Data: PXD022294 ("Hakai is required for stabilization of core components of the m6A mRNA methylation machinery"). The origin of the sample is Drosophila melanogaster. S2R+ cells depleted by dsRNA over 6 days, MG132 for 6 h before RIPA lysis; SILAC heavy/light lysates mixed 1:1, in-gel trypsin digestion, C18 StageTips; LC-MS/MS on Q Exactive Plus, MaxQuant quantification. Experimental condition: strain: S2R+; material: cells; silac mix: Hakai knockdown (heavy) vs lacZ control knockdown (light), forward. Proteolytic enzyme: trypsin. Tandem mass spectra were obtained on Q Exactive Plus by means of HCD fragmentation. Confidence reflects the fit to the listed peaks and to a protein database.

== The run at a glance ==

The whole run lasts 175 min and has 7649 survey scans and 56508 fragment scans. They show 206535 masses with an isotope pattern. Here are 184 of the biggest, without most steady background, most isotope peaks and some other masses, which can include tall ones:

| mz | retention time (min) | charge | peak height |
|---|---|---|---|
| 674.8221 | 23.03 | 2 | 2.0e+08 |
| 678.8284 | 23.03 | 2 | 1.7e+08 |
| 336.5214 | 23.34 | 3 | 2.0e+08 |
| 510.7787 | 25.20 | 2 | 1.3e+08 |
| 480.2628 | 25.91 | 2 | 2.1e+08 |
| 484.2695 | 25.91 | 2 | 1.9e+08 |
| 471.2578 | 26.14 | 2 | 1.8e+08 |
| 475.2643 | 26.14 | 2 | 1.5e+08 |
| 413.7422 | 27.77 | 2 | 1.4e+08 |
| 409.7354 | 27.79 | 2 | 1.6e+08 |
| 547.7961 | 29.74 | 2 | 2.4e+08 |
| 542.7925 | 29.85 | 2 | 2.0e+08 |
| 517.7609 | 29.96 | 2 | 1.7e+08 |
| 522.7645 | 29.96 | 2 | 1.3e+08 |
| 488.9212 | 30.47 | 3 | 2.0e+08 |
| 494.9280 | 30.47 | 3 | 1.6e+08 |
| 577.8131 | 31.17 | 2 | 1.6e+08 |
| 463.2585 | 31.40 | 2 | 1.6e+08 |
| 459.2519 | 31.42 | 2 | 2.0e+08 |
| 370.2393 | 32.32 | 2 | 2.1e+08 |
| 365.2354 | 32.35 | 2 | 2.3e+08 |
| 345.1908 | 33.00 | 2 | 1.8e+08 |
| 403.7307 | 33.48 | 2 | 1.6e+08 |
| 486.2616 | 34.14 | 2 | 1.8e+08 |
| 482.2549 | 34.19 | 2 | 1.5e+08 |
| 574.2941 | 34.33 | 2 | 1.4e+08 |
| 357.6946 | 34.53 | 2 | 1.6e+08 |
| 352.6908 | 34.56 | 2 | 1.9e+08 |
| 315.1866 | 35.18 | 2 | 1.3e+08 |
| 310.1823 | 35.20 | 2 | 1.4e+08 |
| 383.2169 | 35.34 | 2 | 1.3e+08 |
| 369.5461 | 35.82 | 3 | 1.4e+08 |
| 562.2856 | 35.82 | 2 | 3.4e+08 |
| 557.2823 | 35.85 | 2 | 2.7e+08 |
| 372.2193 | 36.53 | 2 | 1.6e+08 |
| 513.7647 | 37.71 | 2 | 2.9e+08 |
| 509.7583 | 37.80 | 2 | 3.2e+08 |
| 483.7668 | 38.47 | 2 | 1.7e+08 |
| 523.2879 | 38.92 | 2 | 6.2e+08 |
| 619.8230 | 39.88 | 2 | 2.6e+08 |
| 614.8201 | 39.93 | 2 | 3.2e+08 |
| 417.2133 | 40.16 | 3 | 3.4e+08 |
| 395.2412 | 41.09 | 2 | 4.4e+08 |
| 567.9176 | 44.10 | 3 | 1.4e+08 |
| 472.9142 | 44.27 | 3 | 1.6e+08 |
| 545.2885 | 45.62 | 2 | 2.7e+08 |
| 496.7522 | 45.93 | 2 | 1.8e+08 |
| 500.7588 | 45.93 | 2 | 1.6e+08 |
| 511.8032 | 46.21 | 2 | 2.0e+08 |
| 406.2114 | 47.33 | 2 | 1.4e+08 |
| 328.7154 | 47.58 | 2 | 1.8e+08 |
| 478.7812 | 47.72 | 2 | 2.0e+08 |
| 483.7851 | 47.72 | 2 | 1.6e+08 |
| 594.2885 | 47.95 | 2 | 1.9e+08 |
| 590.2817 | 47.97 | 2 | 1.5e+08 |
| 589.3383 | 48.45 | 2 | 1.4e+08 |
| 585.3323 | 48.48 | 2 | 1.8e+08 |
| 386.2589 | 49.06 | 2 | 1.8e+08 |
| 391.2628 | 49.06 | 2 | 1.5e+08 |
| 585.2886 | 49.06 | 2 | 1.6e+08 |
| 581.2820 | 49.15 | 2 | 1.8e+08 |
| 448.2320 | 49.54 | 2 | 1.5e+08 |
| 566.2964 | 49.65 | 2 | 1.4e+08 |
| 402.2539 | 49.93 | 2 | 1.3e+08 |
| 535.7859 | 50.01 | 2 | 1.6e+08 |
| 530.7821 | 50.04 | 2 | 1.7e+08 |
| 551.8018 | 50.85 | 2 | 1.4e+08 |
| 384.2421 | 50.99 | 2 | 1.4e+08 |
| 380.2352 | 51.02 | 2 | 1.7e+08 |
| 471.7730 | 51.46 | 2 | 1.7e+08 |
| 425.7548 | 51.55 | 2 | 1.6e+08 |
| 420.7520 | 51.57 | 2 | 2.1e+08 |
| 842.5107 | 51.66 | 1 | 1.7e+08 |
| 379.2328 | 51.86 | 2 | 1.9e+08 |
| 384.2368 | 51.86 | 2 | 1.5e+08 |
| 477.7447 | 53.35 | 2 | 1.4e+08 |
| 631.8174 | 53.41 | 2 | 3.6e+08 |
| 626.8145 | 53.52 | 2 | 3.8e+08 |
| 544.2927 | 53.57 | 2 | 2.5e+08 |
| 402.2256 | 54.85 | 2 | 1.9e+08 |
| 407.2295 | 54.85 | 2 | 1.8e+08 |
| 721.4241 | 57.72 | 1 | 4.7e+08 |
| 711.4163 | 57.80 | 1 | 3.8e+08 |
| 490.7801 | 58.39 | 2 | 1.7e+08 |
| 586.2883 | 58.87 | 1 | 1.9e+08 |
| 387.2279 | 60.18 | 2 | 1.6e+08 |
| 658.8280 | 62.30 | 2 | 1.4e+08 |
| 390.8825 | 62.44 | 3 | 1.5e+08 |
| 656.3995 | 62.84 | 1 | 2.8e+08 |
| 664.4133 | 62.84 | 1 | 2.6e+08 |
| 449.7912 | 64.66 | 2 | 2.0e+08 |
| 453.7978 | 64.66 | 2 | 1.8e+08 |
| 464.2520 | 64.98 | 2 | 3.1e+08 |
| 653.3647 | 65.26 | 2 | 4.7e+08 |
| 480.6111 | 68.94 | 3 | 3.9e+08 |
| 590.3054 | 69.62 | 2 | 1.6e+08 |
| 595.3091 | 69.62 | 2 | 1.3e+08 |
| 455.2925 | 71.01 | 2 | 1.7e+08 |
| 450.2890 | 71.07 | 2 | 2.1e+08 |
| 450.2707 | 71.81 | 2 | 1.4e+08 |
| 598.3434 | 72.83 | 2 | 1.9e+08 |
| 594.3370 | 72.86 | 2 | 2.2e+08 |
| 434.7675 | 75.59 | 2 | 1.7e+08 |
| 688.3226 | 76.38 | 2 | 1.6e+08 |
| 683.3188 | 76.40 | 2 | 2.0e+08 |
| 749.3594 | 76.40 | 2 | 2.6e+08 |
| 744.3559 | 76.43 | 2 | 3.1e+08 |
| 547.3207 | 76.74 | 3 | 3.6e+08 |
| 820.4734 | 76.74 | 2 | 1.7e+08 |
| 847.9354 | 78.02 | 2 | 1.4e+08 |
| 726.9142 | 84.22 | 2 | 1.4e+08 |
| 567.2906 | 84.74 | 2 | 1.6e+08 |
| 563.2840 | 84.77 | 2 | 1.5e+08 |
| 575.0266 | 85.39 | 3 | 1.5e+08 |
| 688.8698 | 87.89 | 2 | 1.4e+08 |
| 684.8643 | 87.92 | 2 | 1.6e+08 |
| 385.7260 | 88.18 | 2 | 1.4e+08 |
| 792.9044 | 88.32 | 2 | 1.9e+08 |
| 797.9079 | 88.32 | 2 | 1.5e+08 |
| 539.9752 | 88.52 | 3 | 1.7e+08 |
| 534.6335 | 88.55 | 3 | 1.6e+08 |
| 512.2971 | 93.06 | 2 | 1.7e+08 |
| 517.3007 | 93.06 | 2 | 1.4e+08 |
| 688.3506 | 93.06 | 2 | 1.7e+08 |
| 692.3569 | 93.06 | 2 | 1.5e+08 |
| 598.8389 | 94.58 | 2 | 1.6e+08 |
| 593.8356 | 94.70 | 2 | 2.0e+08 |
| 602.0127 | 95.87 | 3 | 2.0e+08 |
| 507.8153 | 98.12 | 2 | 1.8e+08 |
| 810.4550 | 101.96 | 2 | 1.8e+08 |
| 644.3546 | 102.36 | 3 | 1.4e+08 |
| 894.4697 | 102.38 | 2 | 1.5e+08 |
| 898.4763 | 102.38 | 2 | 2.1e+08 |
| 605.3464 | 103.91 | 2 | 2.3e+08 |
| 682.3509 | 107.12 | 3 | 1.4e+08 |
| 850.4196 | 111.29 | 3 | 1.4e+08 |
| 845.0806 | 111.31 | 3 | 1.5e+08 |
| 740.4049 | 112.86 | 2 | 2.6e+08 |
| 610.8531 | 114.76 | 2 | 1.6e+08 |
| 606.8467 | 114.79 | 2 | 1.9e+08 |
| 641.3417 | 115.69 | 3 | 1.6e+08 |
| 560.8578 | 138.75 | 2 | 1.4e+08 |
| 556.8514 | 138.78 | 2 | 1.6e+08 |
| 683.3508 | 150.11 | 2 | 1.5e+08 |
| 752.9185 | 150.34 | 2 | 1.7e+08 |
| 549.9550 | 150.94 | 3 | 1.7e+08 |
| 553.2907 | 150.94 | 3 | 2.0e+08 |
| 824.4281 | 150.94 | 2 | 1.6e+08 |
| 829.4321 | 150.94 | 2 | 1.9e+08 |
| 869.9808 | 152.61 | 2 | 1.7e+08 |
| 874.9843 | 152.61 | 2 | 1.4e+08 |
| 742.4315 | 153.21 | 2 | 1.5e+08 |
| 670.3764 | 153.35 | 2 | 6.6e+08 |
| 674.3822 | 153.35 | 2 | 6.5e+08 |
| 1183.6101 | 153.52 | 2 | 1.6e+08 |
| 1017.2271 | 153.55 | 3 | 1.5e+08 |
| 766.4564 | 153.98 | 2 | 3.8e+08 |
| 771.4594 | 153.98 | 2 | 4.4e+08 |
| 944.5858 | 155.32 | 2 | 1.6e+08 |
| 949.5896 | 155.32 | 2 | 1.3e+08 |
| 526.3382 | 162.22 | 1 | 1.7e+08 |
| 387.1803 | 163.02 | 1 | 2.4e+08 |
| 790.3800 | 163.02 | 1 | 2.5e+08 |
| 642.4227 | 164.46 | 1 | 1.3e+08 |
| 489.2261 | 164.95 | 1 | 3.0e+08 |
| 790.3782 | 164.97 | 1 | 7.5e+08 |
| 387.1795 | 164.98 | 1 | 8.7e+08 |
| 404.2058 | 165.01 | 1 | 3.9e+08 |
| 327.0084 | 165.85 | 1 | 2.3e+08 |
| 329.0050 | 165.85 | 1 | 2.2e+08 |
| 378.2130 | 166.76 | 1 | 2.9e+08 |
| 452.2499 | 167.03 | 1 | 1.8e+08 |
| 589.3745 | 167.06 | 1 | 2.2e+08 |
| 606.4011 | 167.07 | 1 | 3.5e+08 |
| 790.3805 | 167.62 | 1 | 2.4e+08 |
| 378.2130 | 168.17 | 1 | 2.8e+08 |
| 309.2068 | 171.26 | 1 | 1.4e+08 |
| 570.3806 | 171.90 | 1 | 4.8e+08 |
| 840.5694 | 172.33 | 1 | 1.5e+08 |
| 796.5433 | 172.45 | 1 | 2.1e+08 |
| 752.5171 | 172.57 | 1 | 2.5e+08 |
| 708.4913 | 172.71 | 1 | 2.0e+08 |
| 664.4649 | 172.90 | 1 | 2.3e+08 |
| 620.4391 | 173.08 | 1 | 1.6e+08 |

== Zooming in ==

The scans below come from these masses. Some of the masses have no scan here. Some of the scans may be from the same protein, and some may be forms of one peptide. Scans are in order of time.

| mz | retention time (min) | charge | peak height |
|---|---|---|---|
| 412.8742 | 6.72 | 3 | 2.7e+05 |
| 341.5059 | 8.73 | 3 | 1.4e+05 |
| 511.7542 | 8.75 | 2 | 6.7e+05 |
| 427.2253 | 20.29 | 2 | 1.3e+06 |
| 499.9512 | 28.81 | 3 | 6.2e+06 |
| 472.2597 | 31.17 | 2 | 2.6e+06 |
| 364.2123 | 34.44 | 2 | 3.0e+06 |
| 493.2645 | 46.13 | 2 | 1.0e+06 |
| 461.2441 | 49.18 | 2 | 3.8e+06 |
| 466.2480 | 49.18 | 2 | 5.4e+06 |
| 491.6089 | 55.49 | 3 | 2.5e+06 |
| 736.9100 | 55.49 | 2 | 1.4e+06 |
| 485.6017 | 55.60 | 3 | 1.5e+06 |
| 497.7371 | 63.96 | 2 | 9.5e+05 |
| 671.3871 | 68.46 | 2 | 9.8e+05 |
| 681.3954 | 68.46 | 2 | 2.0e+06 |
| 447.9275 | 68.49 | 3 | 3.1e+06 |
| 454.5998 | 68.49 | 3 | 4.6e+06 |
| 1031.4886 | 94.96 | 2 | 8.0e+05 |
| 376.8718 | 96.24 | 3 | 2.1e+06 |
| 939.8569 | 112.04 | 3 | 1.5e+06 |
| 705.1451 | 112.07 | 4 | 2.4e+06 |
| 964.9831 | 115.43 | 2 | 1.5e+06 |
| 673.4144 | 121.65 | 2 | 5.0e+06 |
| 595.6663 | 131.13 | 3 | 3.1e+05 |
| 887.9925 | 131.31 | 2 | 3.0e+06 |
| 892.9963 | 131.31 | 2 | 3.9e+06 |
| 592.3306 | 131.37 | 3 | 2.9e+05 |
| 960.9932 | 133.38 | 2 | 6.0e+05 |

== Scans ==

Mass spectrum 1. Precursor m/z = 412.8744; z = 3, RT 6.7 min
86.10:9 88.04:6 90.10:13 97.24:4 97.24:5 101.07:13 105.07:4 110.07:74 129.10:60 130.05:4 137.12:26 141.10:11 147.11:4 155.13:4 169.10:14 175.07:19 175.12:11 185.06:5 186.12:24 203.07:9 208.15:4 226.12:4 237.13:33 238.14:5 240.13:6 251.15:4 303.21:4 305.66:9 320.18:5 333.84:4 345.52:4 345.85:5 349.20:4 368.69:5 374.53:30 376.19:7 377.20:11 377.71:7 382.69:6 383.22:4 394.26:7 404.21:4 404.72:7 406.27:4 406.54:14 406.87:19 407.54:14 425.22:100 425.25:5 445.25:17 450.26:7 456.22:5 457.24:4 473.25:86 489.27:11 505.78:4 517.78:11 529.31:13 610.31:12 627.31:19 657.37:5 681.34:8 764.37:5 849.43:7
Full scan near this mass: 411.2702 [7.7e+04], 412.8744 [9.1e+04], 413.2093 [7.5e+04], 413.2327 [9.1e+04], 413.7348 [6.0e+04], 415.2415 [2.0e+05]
Assignments: a1 (88.04), immonium H (110.07), int(PA-CO) (141.10), int(PA) (169.10), a2 (175.07), y1 (175.12), b2-H2O (185.06), int(GK) (186.12), b2 (203.07), y4²⁺ (237.13), int(PAA) (240.13), y5²⁺ (305.66), y10³⁺ (345.52), y10³⁺ 13C (345.85), y11³⁺ (374.53), y3 (376.19), int(PAAH) (377.20), b8²⁺ (382.69), precursor-H2O³⁺ (406.87), y8²⁺ (425.22), y4-NH3 (456.22), y4 (473.25), y9²⁺ (489.27), y10²⁺ (517.78), y5 (610.31), b7 (627.31), y6 (681.34), b8 (764.37), y8 (849.43)
Proposed peptide: DSGKPAAHPNSR (99%)

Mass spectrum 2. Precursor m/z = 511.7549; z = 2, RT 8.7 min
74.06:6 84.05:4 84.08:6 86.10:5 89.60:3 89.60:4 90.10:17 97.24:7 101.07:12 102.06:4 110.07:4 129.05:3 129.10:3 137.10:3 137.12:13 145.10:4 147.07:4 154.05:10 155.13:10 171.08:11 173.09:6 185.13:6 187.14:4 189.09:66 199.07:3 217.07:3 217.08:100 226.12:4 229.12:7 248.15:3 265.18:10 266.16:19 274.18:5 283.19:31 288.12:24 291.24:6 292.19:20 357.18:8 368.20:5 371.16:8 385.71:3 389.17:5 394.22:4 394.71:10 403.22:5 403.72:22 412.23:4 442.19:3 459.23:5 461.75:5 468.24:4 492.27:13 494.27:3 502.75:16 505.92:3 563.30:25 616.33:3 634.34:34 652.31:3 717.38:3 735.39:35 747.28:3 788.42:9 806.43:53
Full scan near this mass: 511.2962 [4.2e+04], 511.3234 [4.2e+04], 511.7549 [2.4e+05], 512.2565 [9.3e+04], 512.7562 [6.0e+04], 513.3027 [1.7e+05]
Assignments: immonium T (74.06), immonium E-H2O (84.05), immonium E (102.06), immonium H (110.07), y1-H2O (137.12), int(AT-CO) (145.10), y1 (155.13), int(AT) (173.09), a2 (189.09), b2-H2O (199.07), b2 (217.08), y2-H2O (274.18), b3 (288.12), y2 (292.19), y7²⁺ (368.20), b4-H2O (371.16), b4 (389.17), y8-H2O²⁺ (394.71), y3-H2O (403.22), y8²⁺ (403.72), b5-H2O (442.19), y9-H2O²⁺ (459.23), y9²⁺ (468.24), y4 (492.27), precursor-H2O²⁺ (502.75), y5 (563.30), y6-H2O (616.33), y6 (634.34), y7-H2O (717.38), y7 (735.39), y8-H2O (788.42), y8 (806.43)
Proposed peptide: SEATAAAEHK[Label:13C(6)15N(2)] (99%)

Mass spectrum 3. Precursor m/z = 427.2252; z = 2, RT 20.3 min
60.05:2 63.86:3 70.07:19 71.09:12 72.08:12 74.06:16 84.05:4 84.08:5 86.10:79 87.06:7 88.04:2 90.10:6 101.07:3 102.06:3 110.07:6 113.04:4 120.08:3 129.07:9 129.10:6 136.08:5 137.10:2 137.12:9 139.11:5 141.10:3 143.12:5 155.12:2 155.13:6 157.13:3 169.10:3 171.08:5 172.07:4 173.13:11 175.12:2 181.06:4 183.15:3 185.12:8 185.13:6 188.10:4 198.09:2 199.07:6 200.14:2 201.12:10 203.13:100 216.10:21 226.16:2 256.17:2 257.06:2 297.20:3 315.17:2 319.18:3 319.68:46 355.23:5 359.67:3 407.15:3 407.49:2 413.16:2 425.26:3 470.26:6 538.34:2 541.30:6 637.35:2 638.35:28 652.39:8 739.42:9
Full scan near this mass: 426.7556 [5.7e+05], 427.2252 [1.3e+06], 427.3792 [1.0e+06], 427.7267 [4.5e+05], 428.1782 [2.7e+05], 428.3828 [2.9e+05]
Assignments: immonium P (70.07), immonium V (72.08), a1 (74.06), immonium N (87.06), immonium D (88.04), y1 (185.13), a2 (188.10), b2-H2O (198.09), b2-NH3 (199.07), b2 (216.10), y2 (256.17), y6²⁺ (319.68), y3 (355.23), y4 (470.26), y5 (541.30), y6 (638.35)
Proposed peptide: TNPADVAR[Label:13C(6)15N(4)] (99%)

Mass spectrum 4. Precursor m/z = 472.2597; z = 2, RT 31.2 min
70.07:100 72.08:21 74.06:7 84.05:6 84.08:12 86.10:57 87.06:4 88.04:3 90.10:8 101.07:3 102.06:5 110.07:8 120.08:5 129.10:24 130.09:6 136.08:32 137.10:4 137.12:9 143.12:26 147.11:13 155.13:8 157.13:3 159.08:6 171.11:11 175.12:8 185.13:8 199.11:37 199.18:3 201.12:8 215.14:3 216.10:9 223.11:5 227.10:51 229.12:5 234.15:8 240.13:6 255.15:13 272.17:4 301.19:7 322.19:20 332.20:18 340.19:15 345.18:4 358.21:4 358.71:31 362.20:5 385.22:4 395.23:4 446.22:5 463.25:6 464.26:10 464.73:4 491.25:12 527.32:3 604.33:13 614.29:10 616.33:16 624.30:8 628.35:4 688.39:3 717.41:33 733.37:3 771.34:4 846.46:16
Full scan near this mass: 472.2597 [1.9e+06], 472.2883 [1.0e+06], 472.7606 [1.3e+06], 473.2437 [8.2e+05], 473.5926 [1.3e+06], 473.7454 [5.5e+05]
Assignments: immonium P (70.07), immonium E-H2O (84.05), immonium K-NH3 (84.08), immonium L/I (86.10), immonium Q (101.07), immonium E (102.06), y1-H2O (129.10), y1-NH3 (130.09), y1 (147.11), a2 (199.11), int(QS) (216.10), b2 (227.10), y2 (234.15), b3 (340.19), y3-NH3 (345.18), y3 (362.20), precursor-H2O²⁺ (463.25), y4 (491.25), y5 (604.33), y6 (717.41), y7 (846.46)
Proposed peptide: PELIEQSK (99%)

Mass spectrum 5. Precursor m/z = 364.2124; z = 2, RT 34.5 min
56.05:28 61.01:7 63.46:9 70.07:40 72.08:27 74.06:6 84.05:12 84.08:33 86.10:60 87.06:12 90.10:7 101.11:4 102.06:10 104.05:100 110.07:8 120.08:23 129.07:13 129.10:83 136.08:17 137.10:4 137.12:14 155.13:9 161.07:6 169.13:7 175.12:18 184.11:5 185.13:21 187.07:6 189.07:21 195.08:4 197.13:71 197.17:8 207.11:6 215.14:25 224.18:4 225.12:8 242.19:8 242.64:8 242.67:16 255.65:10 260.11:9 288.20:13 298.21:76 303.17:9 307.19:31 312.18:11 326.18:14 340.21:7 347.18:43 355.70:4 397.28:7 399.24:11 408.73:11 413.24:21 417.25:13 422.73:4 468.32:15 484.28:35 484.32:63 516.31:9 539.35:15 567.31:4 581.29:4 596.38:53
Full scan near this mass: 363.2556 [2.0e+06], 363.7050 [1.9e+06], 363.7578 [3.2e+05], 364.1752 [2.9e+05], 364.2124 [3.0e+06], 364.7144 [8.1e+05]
Assignments: immonium V (72.08), immonium L/I (86.10), immonium M (104.05), a2 (161.07), y1 (185.13), b2 (189.07), b3 (260.11), y2 (298.21), precursor-NH3²⁺ (355.70), y3 (397.28), y4 (468.32), y5 (539.35), y6 (596.38)
Proposed peptide: MGAAVLR[Label:13C(6)15N(4)] (99%)

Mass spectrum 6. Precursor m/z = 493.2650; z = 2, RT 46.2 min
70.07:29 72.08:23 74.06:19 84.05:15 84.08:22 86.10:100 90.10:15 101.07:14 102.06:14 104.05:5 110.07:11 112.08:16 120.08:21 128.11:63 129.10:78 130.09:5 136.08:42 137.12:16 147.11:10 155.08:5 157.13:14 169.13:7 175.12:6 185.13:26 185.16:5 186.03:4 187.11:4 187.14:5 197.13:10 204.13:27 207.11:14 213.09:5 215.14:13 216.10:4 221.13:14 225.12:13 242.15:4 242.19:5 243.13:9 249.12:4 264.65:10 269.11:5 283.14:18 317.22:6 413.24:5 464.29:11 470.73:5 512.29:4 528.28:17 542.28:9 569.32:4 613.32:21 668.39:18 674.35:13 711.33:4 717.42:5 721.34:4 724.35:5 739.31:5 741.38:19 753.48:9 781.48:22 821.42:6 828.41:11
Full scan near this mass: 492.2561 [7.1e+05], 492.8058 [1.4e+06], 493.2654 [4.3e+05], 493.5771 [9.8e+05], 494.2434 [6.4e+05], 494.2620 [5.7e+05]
Relative to scan 4, this peptide measures about 42.01 Da heavier. Recurring here: scan 4's y1 and y6. Moved by the same mass: scan 4's b2 to 269.11.
Assignments: immonium P (70.07), immonium E-H2O (84.05), immonium K-NH3 (84.08), immonium L/I (86.10), immonium Q (101.07), immonium E (102.06), a1 (112.08), y1-H2O (129.10), y1-NH3 (130.09), y1 (147.11), b2 (269.11), y6 (717.42), b7-H2O (821.42)
Proposed peptide: [Acetyl]-PELIEQSK (90%)

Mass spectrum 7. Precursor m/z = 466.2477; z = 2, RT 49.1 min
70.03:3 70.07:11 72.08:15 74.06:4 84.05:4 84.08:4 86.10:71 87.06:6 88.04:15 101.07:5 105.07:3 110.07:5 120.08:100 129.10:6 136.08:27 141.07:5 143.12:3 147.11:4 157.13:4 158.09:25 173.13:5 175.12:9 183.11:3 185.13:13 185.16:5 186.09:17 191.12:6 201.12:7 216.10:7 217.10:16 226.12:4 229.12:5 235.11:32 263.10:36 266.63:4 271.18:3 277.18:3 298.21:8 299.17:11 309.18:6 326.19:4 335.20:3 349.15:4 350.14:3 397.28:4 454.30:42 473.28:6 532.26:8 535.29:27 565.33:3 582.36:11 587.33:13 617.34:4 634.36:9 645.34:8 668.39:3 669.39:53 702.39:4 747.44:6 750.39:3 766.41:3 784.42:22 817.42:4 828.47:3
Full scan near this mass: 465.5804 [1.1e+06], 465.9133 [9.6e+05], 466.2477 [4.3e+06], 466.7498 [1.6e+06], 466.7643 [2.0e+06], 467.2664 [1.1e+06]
Assignments: immonium V (72.08), immonium Q-NH3 (84.05), immonium L/I (86.10), immonium D (88.04), immonium Q (101.07), immonium F (120.08), int(QG-CO) (158.09), y1 (185.13), int(QG) (186.09), int(SQ) (216.10), a2 (235.11), b2 (263.10), y2 (298.21), y6-H2O²⁺ (326.19), y6²⁺ (335.20), b3 (350.14), y3 (397.28), y4 (454.30), y5-NH3 (565.33), y5 (582.36), y6 (669.39), y7-H2O (766.41), y7 (784.42)
Proposed peptide: FDSQGVLR[Label:13C(6)15N(4)] (99%)

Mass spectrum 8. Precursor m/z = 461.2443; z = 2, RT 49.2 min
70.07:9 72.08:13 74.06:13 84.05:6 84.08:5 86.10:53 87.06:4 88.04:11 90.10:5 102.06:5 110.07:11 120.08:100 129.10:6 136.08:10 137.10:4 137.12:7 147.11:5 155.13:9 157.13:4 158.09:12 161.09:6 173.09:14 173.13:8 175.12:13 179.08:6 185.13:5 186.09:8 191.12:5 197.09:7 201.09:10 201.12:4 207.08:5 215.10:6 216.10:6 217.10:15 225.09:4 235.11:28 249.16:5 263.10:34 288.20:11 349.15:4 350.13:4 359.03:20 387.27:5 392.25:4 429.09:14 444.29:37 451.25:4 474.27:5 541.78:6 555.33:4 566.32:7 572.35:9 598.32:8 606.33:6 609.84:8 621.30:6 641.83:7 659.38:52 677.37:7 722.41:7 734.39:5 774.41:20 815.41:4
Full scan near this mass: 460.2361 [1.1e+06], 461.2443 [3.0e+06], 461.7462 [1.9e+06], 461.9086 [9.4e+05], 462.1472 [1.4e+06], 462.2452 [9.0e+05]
Relative to scan 7, the neutral mass is about 10.01 Da lighter. Recurring here: that scan's b2 and b3. Moved by the same mass: scan 7's y1 to 175.12, y2 to 288.20, y3 to 387.27, y4 to 444.29, y5 to 572.35.
Assignments: immonium V (72.08), immonium Q-NH3 (84.05), immonium L/I (86.10), immonium D (88.04), immonium F (120.08), y1-NH3 (158.09), y1 (175.12), int(QG) (186.09), int(SQ) (216.10), a2 (235.11), b2 (263.10), y2 (288.20), b3 (350.13), y3 (387.27), y4 (444.29), y5-NH3 (555.33), y5 (572.35), y6 (659.38), y7 (774.41)
Proposed peptide: FDSQGVLR (99%)

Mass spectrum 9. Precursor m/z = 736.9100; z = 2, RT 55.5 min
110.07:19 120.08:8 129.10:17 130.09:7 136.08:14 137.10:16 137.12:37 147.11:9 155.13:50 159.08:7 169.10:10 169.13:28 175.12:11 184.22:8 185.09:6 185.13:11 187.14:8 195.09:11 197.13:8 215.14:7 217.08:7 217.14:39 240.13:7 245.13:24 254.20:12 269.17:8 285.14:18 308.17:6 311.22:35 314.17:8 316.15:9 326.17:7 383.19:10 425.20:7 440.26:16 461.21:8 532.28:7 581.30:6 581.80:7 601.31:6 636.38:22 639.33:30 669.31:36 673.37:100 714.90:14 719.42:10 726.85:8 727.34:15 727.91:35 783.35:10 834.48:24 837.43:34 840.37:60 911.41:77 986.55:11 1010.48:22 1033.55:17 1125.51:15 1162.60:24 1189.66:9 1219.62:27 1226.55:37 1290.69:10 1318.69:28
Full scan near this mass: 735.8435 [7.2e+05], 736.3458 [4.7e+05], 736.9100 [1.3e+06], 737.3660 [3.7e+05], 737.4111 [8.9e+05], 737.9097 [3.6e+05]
Assignments: y1-H2O (137.12), y1 (155.13), y2 (254.20), y3 (311.22), int(PVE) (326.17), int(PVEG) (383.19), b3 (425.20), y4 (440.26), int(PTPVEG) (581.30), b10²⁺ (581.80), b11-H2O²⁺ (601.31), y6 (636.38), b5 (639.33), y7-H2O (719.42), precursor-H2O²⁺ (727.91), y8 (834.48), b7 (837.43), b9 (1033.55), b10 (1162.60), b11 (1219.62), a12 (1290.69), b12 (1318.69)
Proposed peptide: R[Label:13C(6)15N(4)]EETIPTPVEGVK[Label:13C(6)15N(2)] (99%)

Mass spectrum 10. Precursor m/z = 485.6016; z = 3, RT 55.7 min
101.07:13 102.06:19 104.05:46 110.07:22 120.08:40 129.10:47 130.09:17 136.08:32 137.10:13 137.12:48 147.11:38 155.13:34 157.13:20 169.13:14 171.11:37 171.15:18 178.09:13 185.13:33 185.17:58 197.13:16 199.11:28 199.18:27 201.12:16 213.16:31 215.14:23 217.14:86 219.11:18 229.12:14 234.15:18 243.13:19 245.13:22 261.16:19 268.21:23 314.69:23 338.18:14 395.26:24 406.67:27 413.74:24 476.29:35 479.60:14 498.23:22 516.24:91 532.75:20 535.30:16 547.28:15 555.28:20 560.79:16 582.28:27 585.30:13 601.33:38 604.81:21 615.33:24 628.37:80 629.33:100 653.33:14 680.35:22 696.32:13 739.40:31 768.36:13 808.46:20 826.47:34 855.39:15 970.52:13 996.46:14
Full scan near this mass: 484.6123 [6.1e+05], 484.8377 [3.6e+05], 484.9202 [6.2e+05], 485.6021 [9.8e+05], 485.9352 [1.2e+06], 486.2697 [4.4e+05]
Assignments: immonium E (102.06), y1-H2O (129.10), y1-NH3 (130.09), y1 (147.11), y6²⁺ (314.69), y8²⁺ (413.74), precursor-H2O³⁺ (479.60), b4-H2O (498.23), b4 (516.24), a5 (601.33), y6 (628.37), b5 (629.33), y8-H2O (808.46), y8 (826.47)
Proposed peptide: REETIPTPVEGVK (90%)

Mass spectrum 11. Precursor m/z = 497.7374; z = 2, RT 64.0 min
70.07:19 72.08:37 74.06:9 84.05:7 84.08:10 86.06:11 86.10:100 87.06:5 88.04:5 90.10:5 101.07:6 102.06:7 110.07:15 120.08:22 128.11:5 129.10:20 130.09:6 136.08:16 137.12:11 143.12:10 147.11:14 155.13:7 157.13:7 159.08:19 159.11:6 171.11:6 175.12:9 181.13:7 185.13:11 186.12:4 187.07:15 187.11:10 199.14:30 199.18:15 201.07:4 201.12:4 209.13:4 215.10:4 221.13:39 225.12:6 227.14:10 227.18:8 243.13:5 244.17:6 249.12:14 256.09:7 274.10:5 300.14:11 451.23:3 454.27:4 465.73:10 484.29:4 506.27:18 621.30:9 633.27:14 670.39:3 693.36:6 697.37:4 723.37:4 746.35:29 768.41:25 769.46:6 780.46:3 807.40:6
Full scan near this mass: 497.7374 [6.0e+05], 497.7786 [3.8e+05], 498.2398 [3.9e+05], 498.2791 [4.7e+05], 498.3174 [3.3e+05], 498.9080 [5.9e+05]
Assignments: a1 (74.06), immonium E-H2O (84.05), immonium L/I (86.10), immonium E (102.06), immonium F (120.08), y1 (175.12), a2 (221.13), b2 (249.12), y4 (633.27), y5 (746.35)
Proposed peptide: TFIC[Nethylmaleimide]TER (85%)

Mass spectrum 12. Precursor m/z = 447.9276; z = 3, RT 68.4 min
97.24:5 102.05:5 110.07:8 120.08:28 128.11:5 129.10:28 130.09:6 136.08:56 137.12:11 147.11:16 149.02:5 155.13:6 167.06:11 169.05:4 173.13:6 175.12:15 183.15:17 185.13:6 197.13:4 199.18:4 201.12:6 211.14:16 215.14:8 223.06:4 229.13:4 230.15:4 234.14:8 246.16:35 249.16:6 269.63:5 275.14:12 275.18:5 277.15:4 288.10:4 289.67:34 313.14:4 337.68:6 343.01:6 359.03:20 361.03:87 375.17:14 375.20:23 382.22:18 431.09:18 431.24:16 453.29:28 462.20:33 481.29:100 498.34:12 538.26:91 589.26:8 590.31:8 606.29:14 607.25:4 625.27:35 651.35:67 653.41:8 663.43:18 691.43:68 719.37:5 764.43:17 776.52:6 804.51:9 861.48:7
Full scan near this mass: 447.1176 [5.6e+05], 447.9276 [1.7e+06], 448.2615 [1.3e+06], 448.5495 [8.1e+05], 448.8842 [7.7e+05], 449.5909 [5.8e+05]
Assignments: immonium E (102.05), immonium Y (136.08), y1 (175.12), int(PL-CO) (183.15), int(VP) (197.13), int(PL) (211.14), y2-NH3 (229.13), y2 (246.16), int(IY-CO) (249.16), y4²⁺ (269.63), int(IY) (277.15), b6²⁺ (289.67), y3 (375.20), b4 (382.22), y7²⁺ (431.24), a5 (453.29), b5 (481.29), y4 (538.26), y5 (651.35), a7 (663.43), b7 (691.43), y6 (764.43), a8 (776.52), b8 (804.51), y7 (861.48)
Proposed peptide: RPAGVPLIYEAR (99%)
Likely interfering peptide: TKFDNLYSC[Nethylmaleimide]K/3 at m/z 448.55, with y1 (147.11), b2 (230.15), y2 (375.17), y3 (462.20), b5 (606.29), y4 (625.27), b6 (719.37)

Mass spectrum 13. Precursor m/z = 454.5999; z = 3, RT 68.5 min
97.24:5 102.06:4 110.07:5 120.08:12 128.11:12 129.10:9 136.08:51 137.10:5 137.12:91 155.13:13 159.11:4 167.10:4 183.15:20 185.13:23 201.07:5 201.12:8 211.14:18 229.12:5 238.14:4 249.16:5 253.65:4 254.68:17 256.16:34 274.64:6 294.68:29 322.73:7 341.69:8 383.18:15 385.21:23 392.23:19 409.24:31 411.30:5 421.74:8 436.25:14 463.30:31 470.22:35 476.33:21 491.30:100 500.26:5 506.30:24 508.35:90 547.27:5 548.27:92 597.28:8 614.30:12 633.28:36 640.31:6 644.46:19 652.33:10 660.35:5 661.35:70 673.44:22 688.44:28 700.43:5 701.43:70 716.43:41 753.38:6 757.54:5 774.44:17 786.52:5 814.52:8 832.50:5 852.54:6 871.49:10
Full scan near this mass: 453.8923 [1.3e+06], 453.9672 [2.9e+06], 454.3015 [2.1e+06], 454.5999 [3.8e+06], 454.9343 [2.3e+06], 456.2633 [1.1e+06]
Assignments: immonium E (102.06), immonium Y (136.08), int(PL-CO) (183.15), y1 (185.13), int(PL) (211.14), y2 (256.16), y4²⁺ (274.64), b6²⁺ (294.68), y3 (385.21), b4 (392.23), y7²⁺ (436.25), a5 (463.30), b5 (491.30), y4 (548.27), y5 (661.35), a7 (673.44), b7 (701.43), y6 (774.44), a8 (786.52), b8 (814.52), y7 (871.49)
Proposed peptide: R[Label:13C(6)15N(4)]PAGVPLIYEAR[Label:13C(6)15N(4)] (99%)

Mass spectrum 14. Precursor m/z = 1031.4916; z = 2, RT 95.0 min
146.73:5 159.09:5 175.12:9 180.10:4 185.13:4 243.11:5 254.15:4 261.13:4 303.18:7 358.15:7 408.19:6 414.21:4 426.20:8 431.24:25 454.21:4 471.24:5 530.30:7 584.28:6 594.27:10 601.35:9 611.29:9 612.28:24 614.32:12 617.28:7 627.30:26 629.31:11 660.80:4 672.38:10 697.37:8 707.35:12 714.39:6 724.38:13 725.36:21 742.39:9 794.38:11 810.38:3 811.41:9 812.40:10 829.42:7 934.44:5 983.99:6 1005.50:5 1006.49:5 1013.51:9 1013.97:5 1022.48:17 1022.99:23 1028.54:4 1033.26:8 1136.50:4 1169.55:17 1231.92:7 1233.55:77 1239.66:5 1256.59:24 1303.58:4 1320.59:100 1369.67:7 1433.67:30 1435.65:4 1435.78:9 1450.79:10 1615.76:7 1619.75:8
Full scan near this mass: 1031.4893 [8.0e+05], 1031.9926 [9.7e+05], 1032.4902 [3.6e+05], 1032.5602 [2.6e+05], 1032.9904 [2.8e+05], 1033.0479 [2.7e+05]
Assignments: immonium W (159.09), y1 (175.12), b3-H2O (254.15), y2 (303.18), int(GNW) (358.15), y3-NH3 (414.21), b5-NH3 (426.20), y3 (431.24), int(LGNW) (471.24), y4 (530.30), y5 (601.35), b6-H2O (611.29), b6-NH3 (612.28), y11²⁺ (617.28), b6 (629.31), y12²⁺ (660.80), y6 (672.38), a7 (714.39), b7-H2O (724.38), b7-NH3 (725.36), b7 (742.39), y14²⁺ (810.38), b8-H2O (811.41), b8-NH3 (812.40), b8 (829.42), y8 (934.44), b10 (1013.51), precursor-H2O²⁺ (1022.48), precursor-H2O²⁺ 13C (1022.99), y10 (1136.50), y11-CH4SO (1169.55), y11 (1233.55), y12-CH4SO (1256.59), y12 (1320.59), y13-CH4SO (1369.67), y13 (1433.67), y14 (1619.75)
Proposed peptide: GTLGNWISPSDM[Oxidation]DAAVQQR (99%)

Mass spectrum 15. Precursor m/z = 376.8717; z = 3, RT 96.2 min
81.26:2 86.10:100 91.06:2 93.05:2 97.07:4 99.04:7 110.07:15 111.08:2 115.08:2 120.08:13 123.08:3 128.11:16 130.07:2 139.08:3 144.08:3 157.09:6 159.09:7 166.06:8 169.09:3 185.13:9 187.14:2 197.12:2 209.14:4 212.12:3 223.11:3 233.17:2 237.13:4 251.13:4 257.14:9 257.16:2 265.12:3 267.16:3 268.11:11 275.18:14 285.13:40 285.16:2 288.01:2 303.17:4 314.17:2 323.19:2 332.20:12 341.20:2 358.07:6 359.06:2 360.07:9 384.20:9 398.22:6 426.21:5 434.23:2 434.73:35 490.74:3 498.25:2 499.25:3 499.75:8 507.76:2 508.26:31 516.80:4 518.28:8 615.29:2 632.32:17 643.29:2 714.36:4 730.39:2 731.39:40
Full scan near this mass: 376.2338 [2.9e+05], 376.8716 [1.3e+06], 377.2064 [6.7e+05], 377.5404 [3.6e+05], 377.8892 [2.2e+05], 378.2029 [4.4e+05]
Assignments: immonium L/I (86.10), immonium H (110.07), immonium F (120.08), immonium W (159.09), y1 (185.13), int(HV-CO) (209.14), a2 (233.17), int(HV) (237.13), y3-NH3²⁺ (251.13), int(FH-CO) (257.14), int(FH) (285.13), y2 (332.20), int(FHV) (384.20), b3 (398.22), y6-NH3²⁺ (426.21), y6²⁺ (434.73), int(FHVN) (498.25), y7-NH3²⁺ (499.75), y7²⁺ (508.26), y3 (518.28), y4-NH3 (615.29), y4 (632.32), y5-NH3 (714.36), y5 (731.39)
Proposed peptide: IFHVNWFR[Label:13C(6)15N(4)] (99%)

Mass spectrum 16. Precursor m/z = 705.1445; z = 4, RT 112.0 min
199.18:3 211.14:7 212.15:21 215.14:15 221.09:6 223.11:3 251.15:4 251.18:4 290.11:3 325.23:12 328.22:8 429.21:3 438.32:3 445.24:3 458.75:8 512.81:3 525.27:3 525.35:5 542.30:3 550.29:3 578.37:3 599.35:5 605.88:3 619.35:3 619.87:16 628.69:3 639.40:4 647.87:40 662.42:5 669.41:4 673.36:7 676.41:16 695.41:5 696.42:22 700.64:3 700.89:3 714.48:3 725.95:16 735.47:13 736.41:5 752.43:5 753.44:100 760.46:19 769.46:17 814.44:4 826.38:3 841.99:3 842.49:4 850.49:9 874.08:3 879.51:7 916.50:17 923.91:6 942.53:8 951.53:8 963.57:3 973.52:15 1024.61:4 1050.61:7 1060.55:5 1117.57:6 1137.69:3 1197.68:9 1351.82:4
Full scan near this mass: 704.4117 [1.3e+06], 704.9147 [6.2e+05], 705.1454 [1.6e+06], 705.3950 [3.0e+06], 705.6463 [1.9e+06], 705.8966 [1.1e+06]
Assignments: y2 (212.15), b2 (215.14), int(YG) (221.09), int(LH) (251.15), y3 (325.23), b3 (328.22), y4 (438.32), y9²⁺ (458.75), int(PAENL) (525.27), y5 (525.35), y12-H2O²⁺ (550.29), b5 (578.37), b11²⁺ (619.87), b12²⁺ (676.41), y7 (696.42), precursor-H2O⁴⁺ (700.64), precursor-NH3⁴⁺ (700.89), b6 (714.48), b13²⁺ (725.95), y8-NH3 (736.41), y8 (753.44), b14-H2O²⁺ (760.46), b14²⁺ (769.46), b15-H2O²⁺ (841.99), b15-H2O²⁺ 13C (842.49), b16²⁺ (879.51), y9 (916.50), b18-H2O²⁺ (942.53), b18²⁺ (951.53), y10 (973.52), y11 (1060.55), y12 (1117.57), b12 (1351.82)
Proposed peptide: TIILHK[Label:13C(6)15N(2)]PAENLIVSYGSGYGGNSLLGK[Label:13C(6)15N(2)] (99%)

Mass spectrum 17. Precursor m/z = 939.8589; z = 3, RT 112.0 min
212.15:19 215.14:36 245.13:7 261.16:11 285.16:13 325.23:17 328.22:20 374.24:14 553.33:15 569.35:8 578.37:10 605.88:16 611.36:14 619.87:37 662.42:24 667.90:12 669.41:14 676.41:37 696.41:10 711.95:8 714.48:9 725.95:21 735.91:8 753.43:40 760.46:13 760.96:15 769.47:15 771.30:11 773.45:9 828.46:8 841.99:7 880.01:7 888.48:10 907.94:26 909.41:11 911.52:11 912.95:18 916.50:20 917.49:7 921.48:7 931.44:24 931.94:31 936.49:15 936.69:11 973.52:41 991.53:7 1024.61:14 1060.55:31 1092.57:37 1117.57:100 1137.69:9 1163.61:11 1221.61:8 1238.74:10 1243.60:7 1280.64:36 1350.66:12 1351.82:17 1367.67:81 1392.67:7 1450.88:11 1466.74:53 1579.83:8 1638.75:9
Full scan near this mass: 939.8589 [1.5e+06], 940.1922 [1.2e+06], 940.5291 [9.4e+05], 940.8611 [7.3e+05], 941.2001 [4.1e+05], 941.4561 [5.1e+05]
Same neutral mass as scan 16, in a different charge state and at about the same time. The peaks in common include scan 16's y2, y3, y7, y8, y9, y10, y11 and y12.
Assignments: y2 (212.15), b2 (215.14), y3 (325.23), b3 (328.22), b5 (578.37), b11-NH3²⁺ (611.36), b11²⁺ (619.87), b12-NH3²⁺ (667.90), b12²⁺ (676.41), y7 (696.41), b6 (714.48), b13²⁺ (725.95), y8 (753.43), b14-H2O²⁺ (760.46), b14-H2O²⁺ 13C (760.96), b14²⁺ (769.47), b15-H2O²⁺ (841.99), y9 (916.50), y10 (973.52), y11 (1060.55), y12 (1117.57), b11 (1238.74), y13 (1280.64), b12 (1351.82), y14 (1367.67), b13 (1450.88), y15 (1466.74), y16 (1579.83)
Proposed peptide: TIILHK[Label:13C(6)15N(2)]PAENLIVSYGSGYGGNSLLGK[Label:13C(6)15N(2)] (99%)

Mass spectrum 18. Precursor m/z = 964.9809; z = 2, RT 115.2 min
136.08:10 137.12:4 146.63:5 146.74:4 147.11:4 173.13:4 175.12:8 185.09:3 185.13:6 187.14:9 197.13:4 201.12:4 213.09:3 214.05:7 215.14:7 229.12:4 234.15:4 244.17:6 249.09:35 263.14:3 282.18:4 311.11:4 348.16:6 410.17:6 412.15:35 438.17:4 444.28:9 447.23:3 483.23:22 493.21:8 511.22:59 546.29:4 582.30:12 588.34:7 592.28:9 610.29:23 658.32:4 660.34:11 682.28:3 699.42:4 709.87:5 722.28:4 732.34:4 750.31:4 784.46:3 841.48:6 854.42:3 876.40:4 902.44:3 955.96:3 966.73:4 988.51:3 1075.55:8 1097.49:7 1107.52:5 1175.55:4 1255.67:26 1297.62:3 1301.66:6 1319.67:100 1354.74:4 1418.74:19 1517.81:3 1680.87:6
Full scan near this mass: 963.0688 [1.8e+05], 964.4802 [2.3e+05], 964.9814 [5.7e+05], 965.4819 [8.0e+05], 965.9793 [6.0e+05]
Assignments: immonium Y (136.08), y1 (147.11), int(LS-CO) (173.13), b2-CH4SO (185.09), int(VP) (197.13), int(LS) (201.12), y2 (234.15), b2 (249.09), int(YV) (263.14), int(M[Oxidation]Y) (311.11), b3-CH4SO (348.16), int(M[Oxidation]YV) (410.17), b3 (412.15), y4 (444.28), b4-CH4SO (447.23), a4 (483.23), b4-H2O (493.21), b4 (511.22), b5-CH4SO (546.29), a5 (582.30), y6 (588.34), b5-H2O (592.28), b5 (610.29), y13²⁺ (660.34), y14²⁺ (709.87), y8 (784.46), y9 (841.48), b7 (854.42), y10 (988.51), y11 (1075.55), y13-CH4SO (1255.67), y13-H2O (1301.66), y13 (1319.67), y14-CH4SO (1354.74), y14 (1418.74), y15 (1517.81), y16 (1680.87)
Proposed peptide: TM[Oxidation]YVVPFSM[Oxidation]GPVGSPLSK (99%)

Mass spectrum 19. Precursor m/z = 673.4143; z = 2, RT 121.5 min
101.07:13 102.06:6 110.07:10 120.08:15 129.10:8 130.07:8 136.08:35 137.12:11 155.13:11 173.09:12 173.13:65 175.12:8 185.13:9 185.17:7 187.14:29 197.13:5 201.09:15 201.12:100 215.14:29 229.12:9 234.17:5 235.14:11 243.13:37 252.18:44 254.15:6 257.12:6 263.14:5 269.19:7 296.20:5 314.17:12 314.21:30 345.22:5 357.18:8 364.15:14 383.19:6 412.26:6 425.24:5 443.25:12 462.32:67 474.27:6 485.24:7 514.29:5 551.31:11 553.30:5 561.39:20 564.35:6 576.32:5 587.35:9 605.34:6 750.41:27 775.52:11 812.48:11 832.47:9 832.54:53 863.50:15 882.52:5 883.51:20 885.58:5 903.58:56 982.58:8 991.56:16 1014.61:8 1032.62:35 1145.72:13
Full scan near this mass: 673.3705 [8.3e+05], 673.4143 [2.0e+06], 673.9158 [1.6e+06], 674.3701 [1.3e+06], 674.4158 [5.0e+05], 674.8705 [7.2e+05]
Assignments: immonium E (102.06), y1-H2O (137.12), y1 (155.13), int(EA-CO) (173.09), a2 (173.13), int(TI-CO) (187.14), int(VP) (197.13), int(EA) (201.09), b2 (201.12), int(TI) (215.14), y2-H2O (234.17), int(LE) (243.13), y2 (252.18), b3-H2O (296.20), int(LEA) (314.17), b3 (314.21), b4-H2O (425.24), b4 (443.25), y4 (462.32), b5 (514.29), b6-H2O (553.30), y5 (561.39), y11-H2O²⁺ (564.35), y7 (775.52), y8 (832.54), y9 (903.58), y10-H2O (1014.61), y10 (1032.62)
Proposed peptide: SLLEAGTIVPLPK[Label:13C(6)15N(2)] (99%)

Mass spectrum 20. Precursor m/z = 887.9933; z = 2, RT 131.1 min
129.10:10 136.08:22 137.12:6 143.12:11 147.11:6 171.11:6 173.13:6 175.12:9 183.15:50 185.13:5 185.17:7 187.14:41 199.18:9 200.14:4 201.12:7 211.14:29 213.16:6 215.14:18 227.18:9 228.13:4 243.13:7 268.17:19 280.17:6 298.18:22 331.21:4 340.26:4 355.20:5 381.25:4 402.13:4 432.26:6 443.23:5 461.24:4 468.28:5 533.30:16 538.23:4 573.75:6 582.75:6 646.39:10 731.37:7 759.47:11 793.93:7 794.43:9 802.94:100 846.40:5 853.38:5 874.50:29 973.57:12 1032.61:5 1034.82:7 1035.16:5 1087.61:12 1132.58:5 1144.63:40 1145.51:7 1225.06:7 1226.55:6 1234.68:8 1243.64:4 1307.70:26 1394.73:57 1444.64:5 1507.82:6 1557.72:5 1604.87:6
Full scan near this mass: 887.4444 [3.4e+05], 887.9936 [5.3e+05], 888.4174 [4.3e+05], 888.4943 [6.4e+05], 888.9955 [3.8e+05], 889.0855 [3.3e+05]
Assignments: immonium Y (136.08), a2 (143.12), b2 (171.11), int(IS-CO) (173.13), y1 (175.12), int(IP-CO) (183.15), int(LT-CO) (187.14), int(LL-CO) (199.18), int(IS) (201.12), int(IP) (211.14), int(LT) (215.14), int(LL) (227.18), b3 (268.17), int(PIS-H2O) (280.17), int(PIS) (298.18), y3 (331.21), b4 (381.25), y4 (432.26), int(PISY) (461.24), b5 (468.28), y5 (533.30), y6 (646.39), y7 (759.47), y15-H2O²⁺ (793.93), y15-NH3²⁺ (794.43), y15²⁺ (802.94), y8 (874.50), y9 (973.57), y10 (1087.61), y11 (1144.63), y12 (1307.70), y13 (1394.73), y14 (1507.82), y15 (1604.87)
Proposed peptide: GIPISYGNVDLLTTGVR (99%)

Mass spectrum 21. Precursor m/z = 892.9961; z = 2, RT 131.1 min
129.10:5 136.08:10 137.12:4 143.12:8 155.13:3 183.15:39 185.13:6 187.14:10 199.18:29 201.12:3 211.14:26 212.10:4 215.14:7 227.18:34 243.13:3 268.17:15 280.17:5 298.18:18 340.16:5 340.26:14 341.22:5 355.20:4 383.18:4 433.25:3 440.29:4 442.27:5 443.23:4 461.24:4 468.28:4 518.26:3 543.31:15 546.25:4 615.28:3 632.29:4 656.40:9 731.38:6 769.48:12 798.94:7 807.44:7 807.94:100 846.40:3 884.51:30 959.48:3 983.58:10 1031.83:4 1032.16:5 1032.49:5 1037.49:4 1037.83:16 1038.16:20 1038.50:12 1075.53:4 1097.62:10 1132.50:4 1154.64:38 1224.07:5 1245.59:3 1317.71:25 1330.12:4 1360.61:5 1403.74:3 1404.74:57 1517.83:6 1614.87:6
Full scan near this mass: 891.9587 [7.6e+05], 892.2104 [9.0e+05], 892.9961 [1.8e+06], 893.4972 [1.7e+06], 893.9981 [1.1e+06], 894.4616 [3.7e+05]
Relative to scan 20, this peptide measures about 10.01 Da heavier. The peaks in common include scan 20's b3 and b5. Moved by the same mass: that scan's y1 to 185.13, y3 to 341.22, y4 to 442.27, y5 to 543.31, y6 to 656.40.
Assignments: immonium Y (136.08), a2 (143.12), int(IP-CO) (183.15), y1 (185.13), int(LT-CO) (187.14), int(LL-CO) (199.18), int(IS) (201.12), int(IP) (211.14), int(LT) (215.14), int(LL) (227.18), b3 (268.17), int(PIS-H2O) (280.17), int(PIS) (298.18), y3 (341.22), a5 (440.29), y4 (442.27), int(PISY) (461.24), b5 (468.28), int(PISYG) (518.26), y5 (543.31), y6 (656.40), y7 (769.48), y15-H2O²⁺ (798.94), y15²⁺ (807.94), y8 (884.51), y9 (983.58), y10 (1097.62), y11 (1154.64), y12 (1317.71), y13 (1404.74), y14 (1517.83), y15 (1614.87)
Proposed peptide: GIPISYGNVDLLTTGVR[Label:13C(6)15N(4)] (99%)

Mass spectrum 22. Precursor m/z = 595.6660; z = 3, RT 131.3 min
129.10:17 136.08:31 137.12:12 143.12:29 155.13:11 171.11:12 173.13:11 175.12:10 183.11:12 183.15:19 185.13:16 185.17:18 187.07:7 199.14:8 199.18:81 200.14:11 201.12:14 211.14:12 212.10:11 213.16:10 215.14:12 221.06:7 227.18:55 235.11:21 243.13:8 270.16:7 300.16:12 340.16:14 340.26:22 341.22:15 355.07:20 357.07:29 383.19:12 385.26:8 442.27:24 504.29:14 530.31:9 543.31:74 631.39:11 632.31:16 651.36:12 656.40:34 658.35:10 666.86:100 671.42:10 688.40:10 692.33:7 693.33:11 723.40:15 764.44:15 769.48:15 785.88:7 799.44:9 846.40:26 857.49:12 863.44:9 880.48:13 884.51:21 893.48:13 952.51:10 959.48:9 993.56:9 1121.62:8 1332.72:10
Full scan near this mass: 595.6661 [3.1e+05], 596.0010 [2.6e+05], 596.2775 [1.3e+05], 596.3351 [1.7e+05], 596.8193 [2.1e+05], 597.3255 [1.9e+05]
The same neutral mass as scan 21, in a different charge state and at about the same time. Shared peaks include that scan's y1, y3, y4, y5, y6, y7 and y8.
Assignments: immonium Y (136.08), a2 (143.12), b2 (171.11), y1 (185.13), y3 (341.22), y4 (442.27), y5 (543.31), int(PISYGN) (632.31), y6 (656.40), y7 (769.48), y8 (884.51)
Proposed peptide: GIPISYGNVDLLTTGVR[Label:13C(6)15N(4)] (99%)

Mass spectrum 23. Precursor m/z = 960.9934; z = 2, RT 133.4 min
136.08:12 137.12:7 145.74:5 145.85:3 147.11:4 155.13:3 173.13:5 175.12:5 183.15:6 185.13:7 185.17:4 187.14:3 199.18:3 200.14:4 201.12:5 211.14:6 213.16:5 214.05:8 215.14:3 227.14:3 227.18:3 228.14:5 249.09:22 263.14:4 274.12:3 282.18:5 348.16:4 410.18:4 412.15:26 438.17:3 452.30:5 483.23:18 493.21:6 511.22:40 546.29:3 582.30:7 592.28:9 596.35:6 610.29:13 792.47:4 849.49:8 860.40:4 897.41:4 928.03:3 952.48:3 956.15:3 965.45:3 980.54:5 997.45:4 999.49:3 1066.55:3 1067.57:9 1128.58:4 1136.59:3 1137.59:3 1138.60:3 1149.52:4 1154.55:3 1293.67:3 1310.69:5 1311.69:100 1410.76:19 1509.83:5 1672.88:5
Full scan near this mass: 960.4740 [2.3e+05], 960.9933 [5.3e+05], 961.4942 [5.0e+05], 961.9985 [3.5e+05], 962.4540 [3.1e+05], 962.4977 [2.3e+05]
Relative to scan 18, the neutral mass is about 7.98 Da lighter. Shared peaks include scan 18's b2, b3, b4 and b5. Shifted by that mass: scan 18's y11 to 1067.57, y13 to 1311.69, y14 to 1410.76, y15 to 1509.83, y16 to 1672.88.
Assignments: immonium Y (136.08), y1-H2O (137.12), y1 (155.13), int(LS-CO) (173.13), int(PL-CO) (183.15), int(LS) (201.12), int(PL) (211.14), b2 (249.09), int(YV) (263.14), b3-CH4SO (348.16), int(M[Oxidation]YV) (410.18), b3 (412.15), y4 (452.30), a4 (483.23), b4-H2O (493.21), b4 (511.22), b5-CH4SO (546.29), a5 (582.30), b5-H2O (592.28), y6 (596.35), b5 (610.29), y8 (792.47), y9 (849.49), precursor-NH3²⁺ (952.48), y11 (1067.57), y13-H2O (1293.67), y13 (1311.69), y14 (1410.76), y15 (1509.83), y16 (1672.88)
Proposed peptide: TM[Oxidation]YVVPFSMGPVGSPLSK[Label:13C(6)15N(2)] (99%)

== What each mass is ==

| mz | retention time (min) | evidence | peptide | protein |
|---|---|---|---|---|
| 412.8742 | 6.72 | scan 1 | DSGKPAAHPNSR | Pepck1 |
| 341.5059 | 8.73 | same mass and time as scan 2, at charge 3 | SEATAAAEHK[Label:13C(6)15N(2)] | Pepck1 |
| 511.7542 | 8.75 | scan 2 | SEATAAAEHK[Label:13C(6)15N(2)] | Pepck1 |
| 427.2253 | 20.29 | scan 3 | TNPADVAR[Label:13C(6)15N(4)] | Pepck1 |
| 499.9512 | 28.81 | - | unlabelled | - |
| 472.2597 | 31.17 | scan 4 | PELIEQSK | Pepck1 |
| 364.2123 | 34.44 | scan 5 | MGAAVLR[Label:13C(6)15N(4)] | Pepck1 |
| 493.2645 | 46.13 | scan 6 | [Acetyl]-PELIEQSK | Pepck1 |
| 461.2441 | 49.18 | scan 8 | FDSQGVLR | Pepck1 |
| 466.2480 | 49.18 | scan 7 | FDSQGVLR[Label:13C(6)15N(4)] | Pepck1 |
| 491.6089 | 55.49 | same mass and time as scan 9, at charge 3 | R[Label:13C(6)15N(4)]EETIPTPVEGVK[Label:13C(6)15N(2)] | Pepck1 |
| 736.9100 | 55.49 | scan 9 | R[Label:13C(6)15N(4)]EETIPTPVEGVK[Label:13C(6)15N(2)] | Pepck1 |
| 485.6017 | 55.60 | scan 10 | REETIPTPVEGVK | Pepck1 |
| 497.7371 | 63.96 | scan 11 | TFIC[Nethylmaleimide]TER | Pepck1 |
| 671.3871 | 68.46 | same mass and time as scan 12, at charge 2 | RPAGVPLIYEAR | Pepck1 |
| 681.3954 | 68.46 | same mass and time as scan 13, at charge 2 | R[Label:13C(6)15N(4)]PAGVPLIYEAR[Label:13C(6)15N(4)] | Pepck1 |
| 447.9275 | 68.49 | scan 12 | RPAGVPLIYEAR | Pepck1 |
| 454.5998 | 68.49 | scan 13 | R[Label:13C(6)15N(4)]PAGVPLIYEAR[Label:13C(6)15N(4)] | Pepck1 |
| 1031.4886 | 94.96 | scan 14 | GTLGNWISPSDM[Oxidation]DAAVQQR | Pepck1 |
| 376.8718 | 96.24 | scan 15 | IFHVNWFR[Label:13C(6)15N(4)] | Pepck1 |
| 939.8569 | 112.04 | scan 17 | TIILHK[Label:13C(6)15N(2)]PAENLIVSYGSGYGGNSLLGK[Label:13C(6)15N(2)] | Pepck1 |
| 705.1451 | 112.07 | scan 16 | TIILHK[Label:13C(6)15N(2)]PAENLIVSYGSGYGGNSLLGK[Label:13C(6)15N(2)] | Pepck1 |
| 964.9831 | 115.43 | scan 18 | TM[Oxidation]YVVPFSM[Oxidation]GPVGSPLSK | Pepck1 |
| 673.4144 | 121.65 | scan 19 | SLLEAGTIVPLPK[Label:13C(6)15N(2)] | Pepck1 |
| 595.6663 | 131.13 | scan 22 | GIPISYGNVDLLTTGVR[Label:13C(6)15N(4)] | Pepck1 |
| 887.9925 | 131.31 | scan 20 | GIPISYGNVDLLTTGVR | Pepck1 |
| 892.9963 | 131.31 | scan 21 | GIPISYGNVDLLTTGVR[Label:13C(6)15N(4)] | Pepck1 |
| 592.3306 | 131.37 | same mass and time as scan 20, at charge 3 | GIPISYGNVDLLTTGVR | Pepck1 |
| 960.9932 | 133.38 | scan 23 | TM[Oxidation]YVVPFSMGPVGSPLSK[Label:13C(6)15N(2)] | Pepck1 |

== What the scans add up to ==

- Scans 1, 2, 3, 4, 5, 6, 7, 8, 9, 10, 11, 12, 13, 14, 15, 16, 17, 18, 19, 20, 21, 22 and 23: 15 peptides of Phosphoenolpyruvate carboxykinase [GTP] (Pepck1, P20007). These scans cover residues 2-9, 37-53, 84-96, 105-112, 117-155, 164-181, 202-208, 243-269, 343-350, 420-431, 463-474, 488-497 and 535-542 of its 647 residues.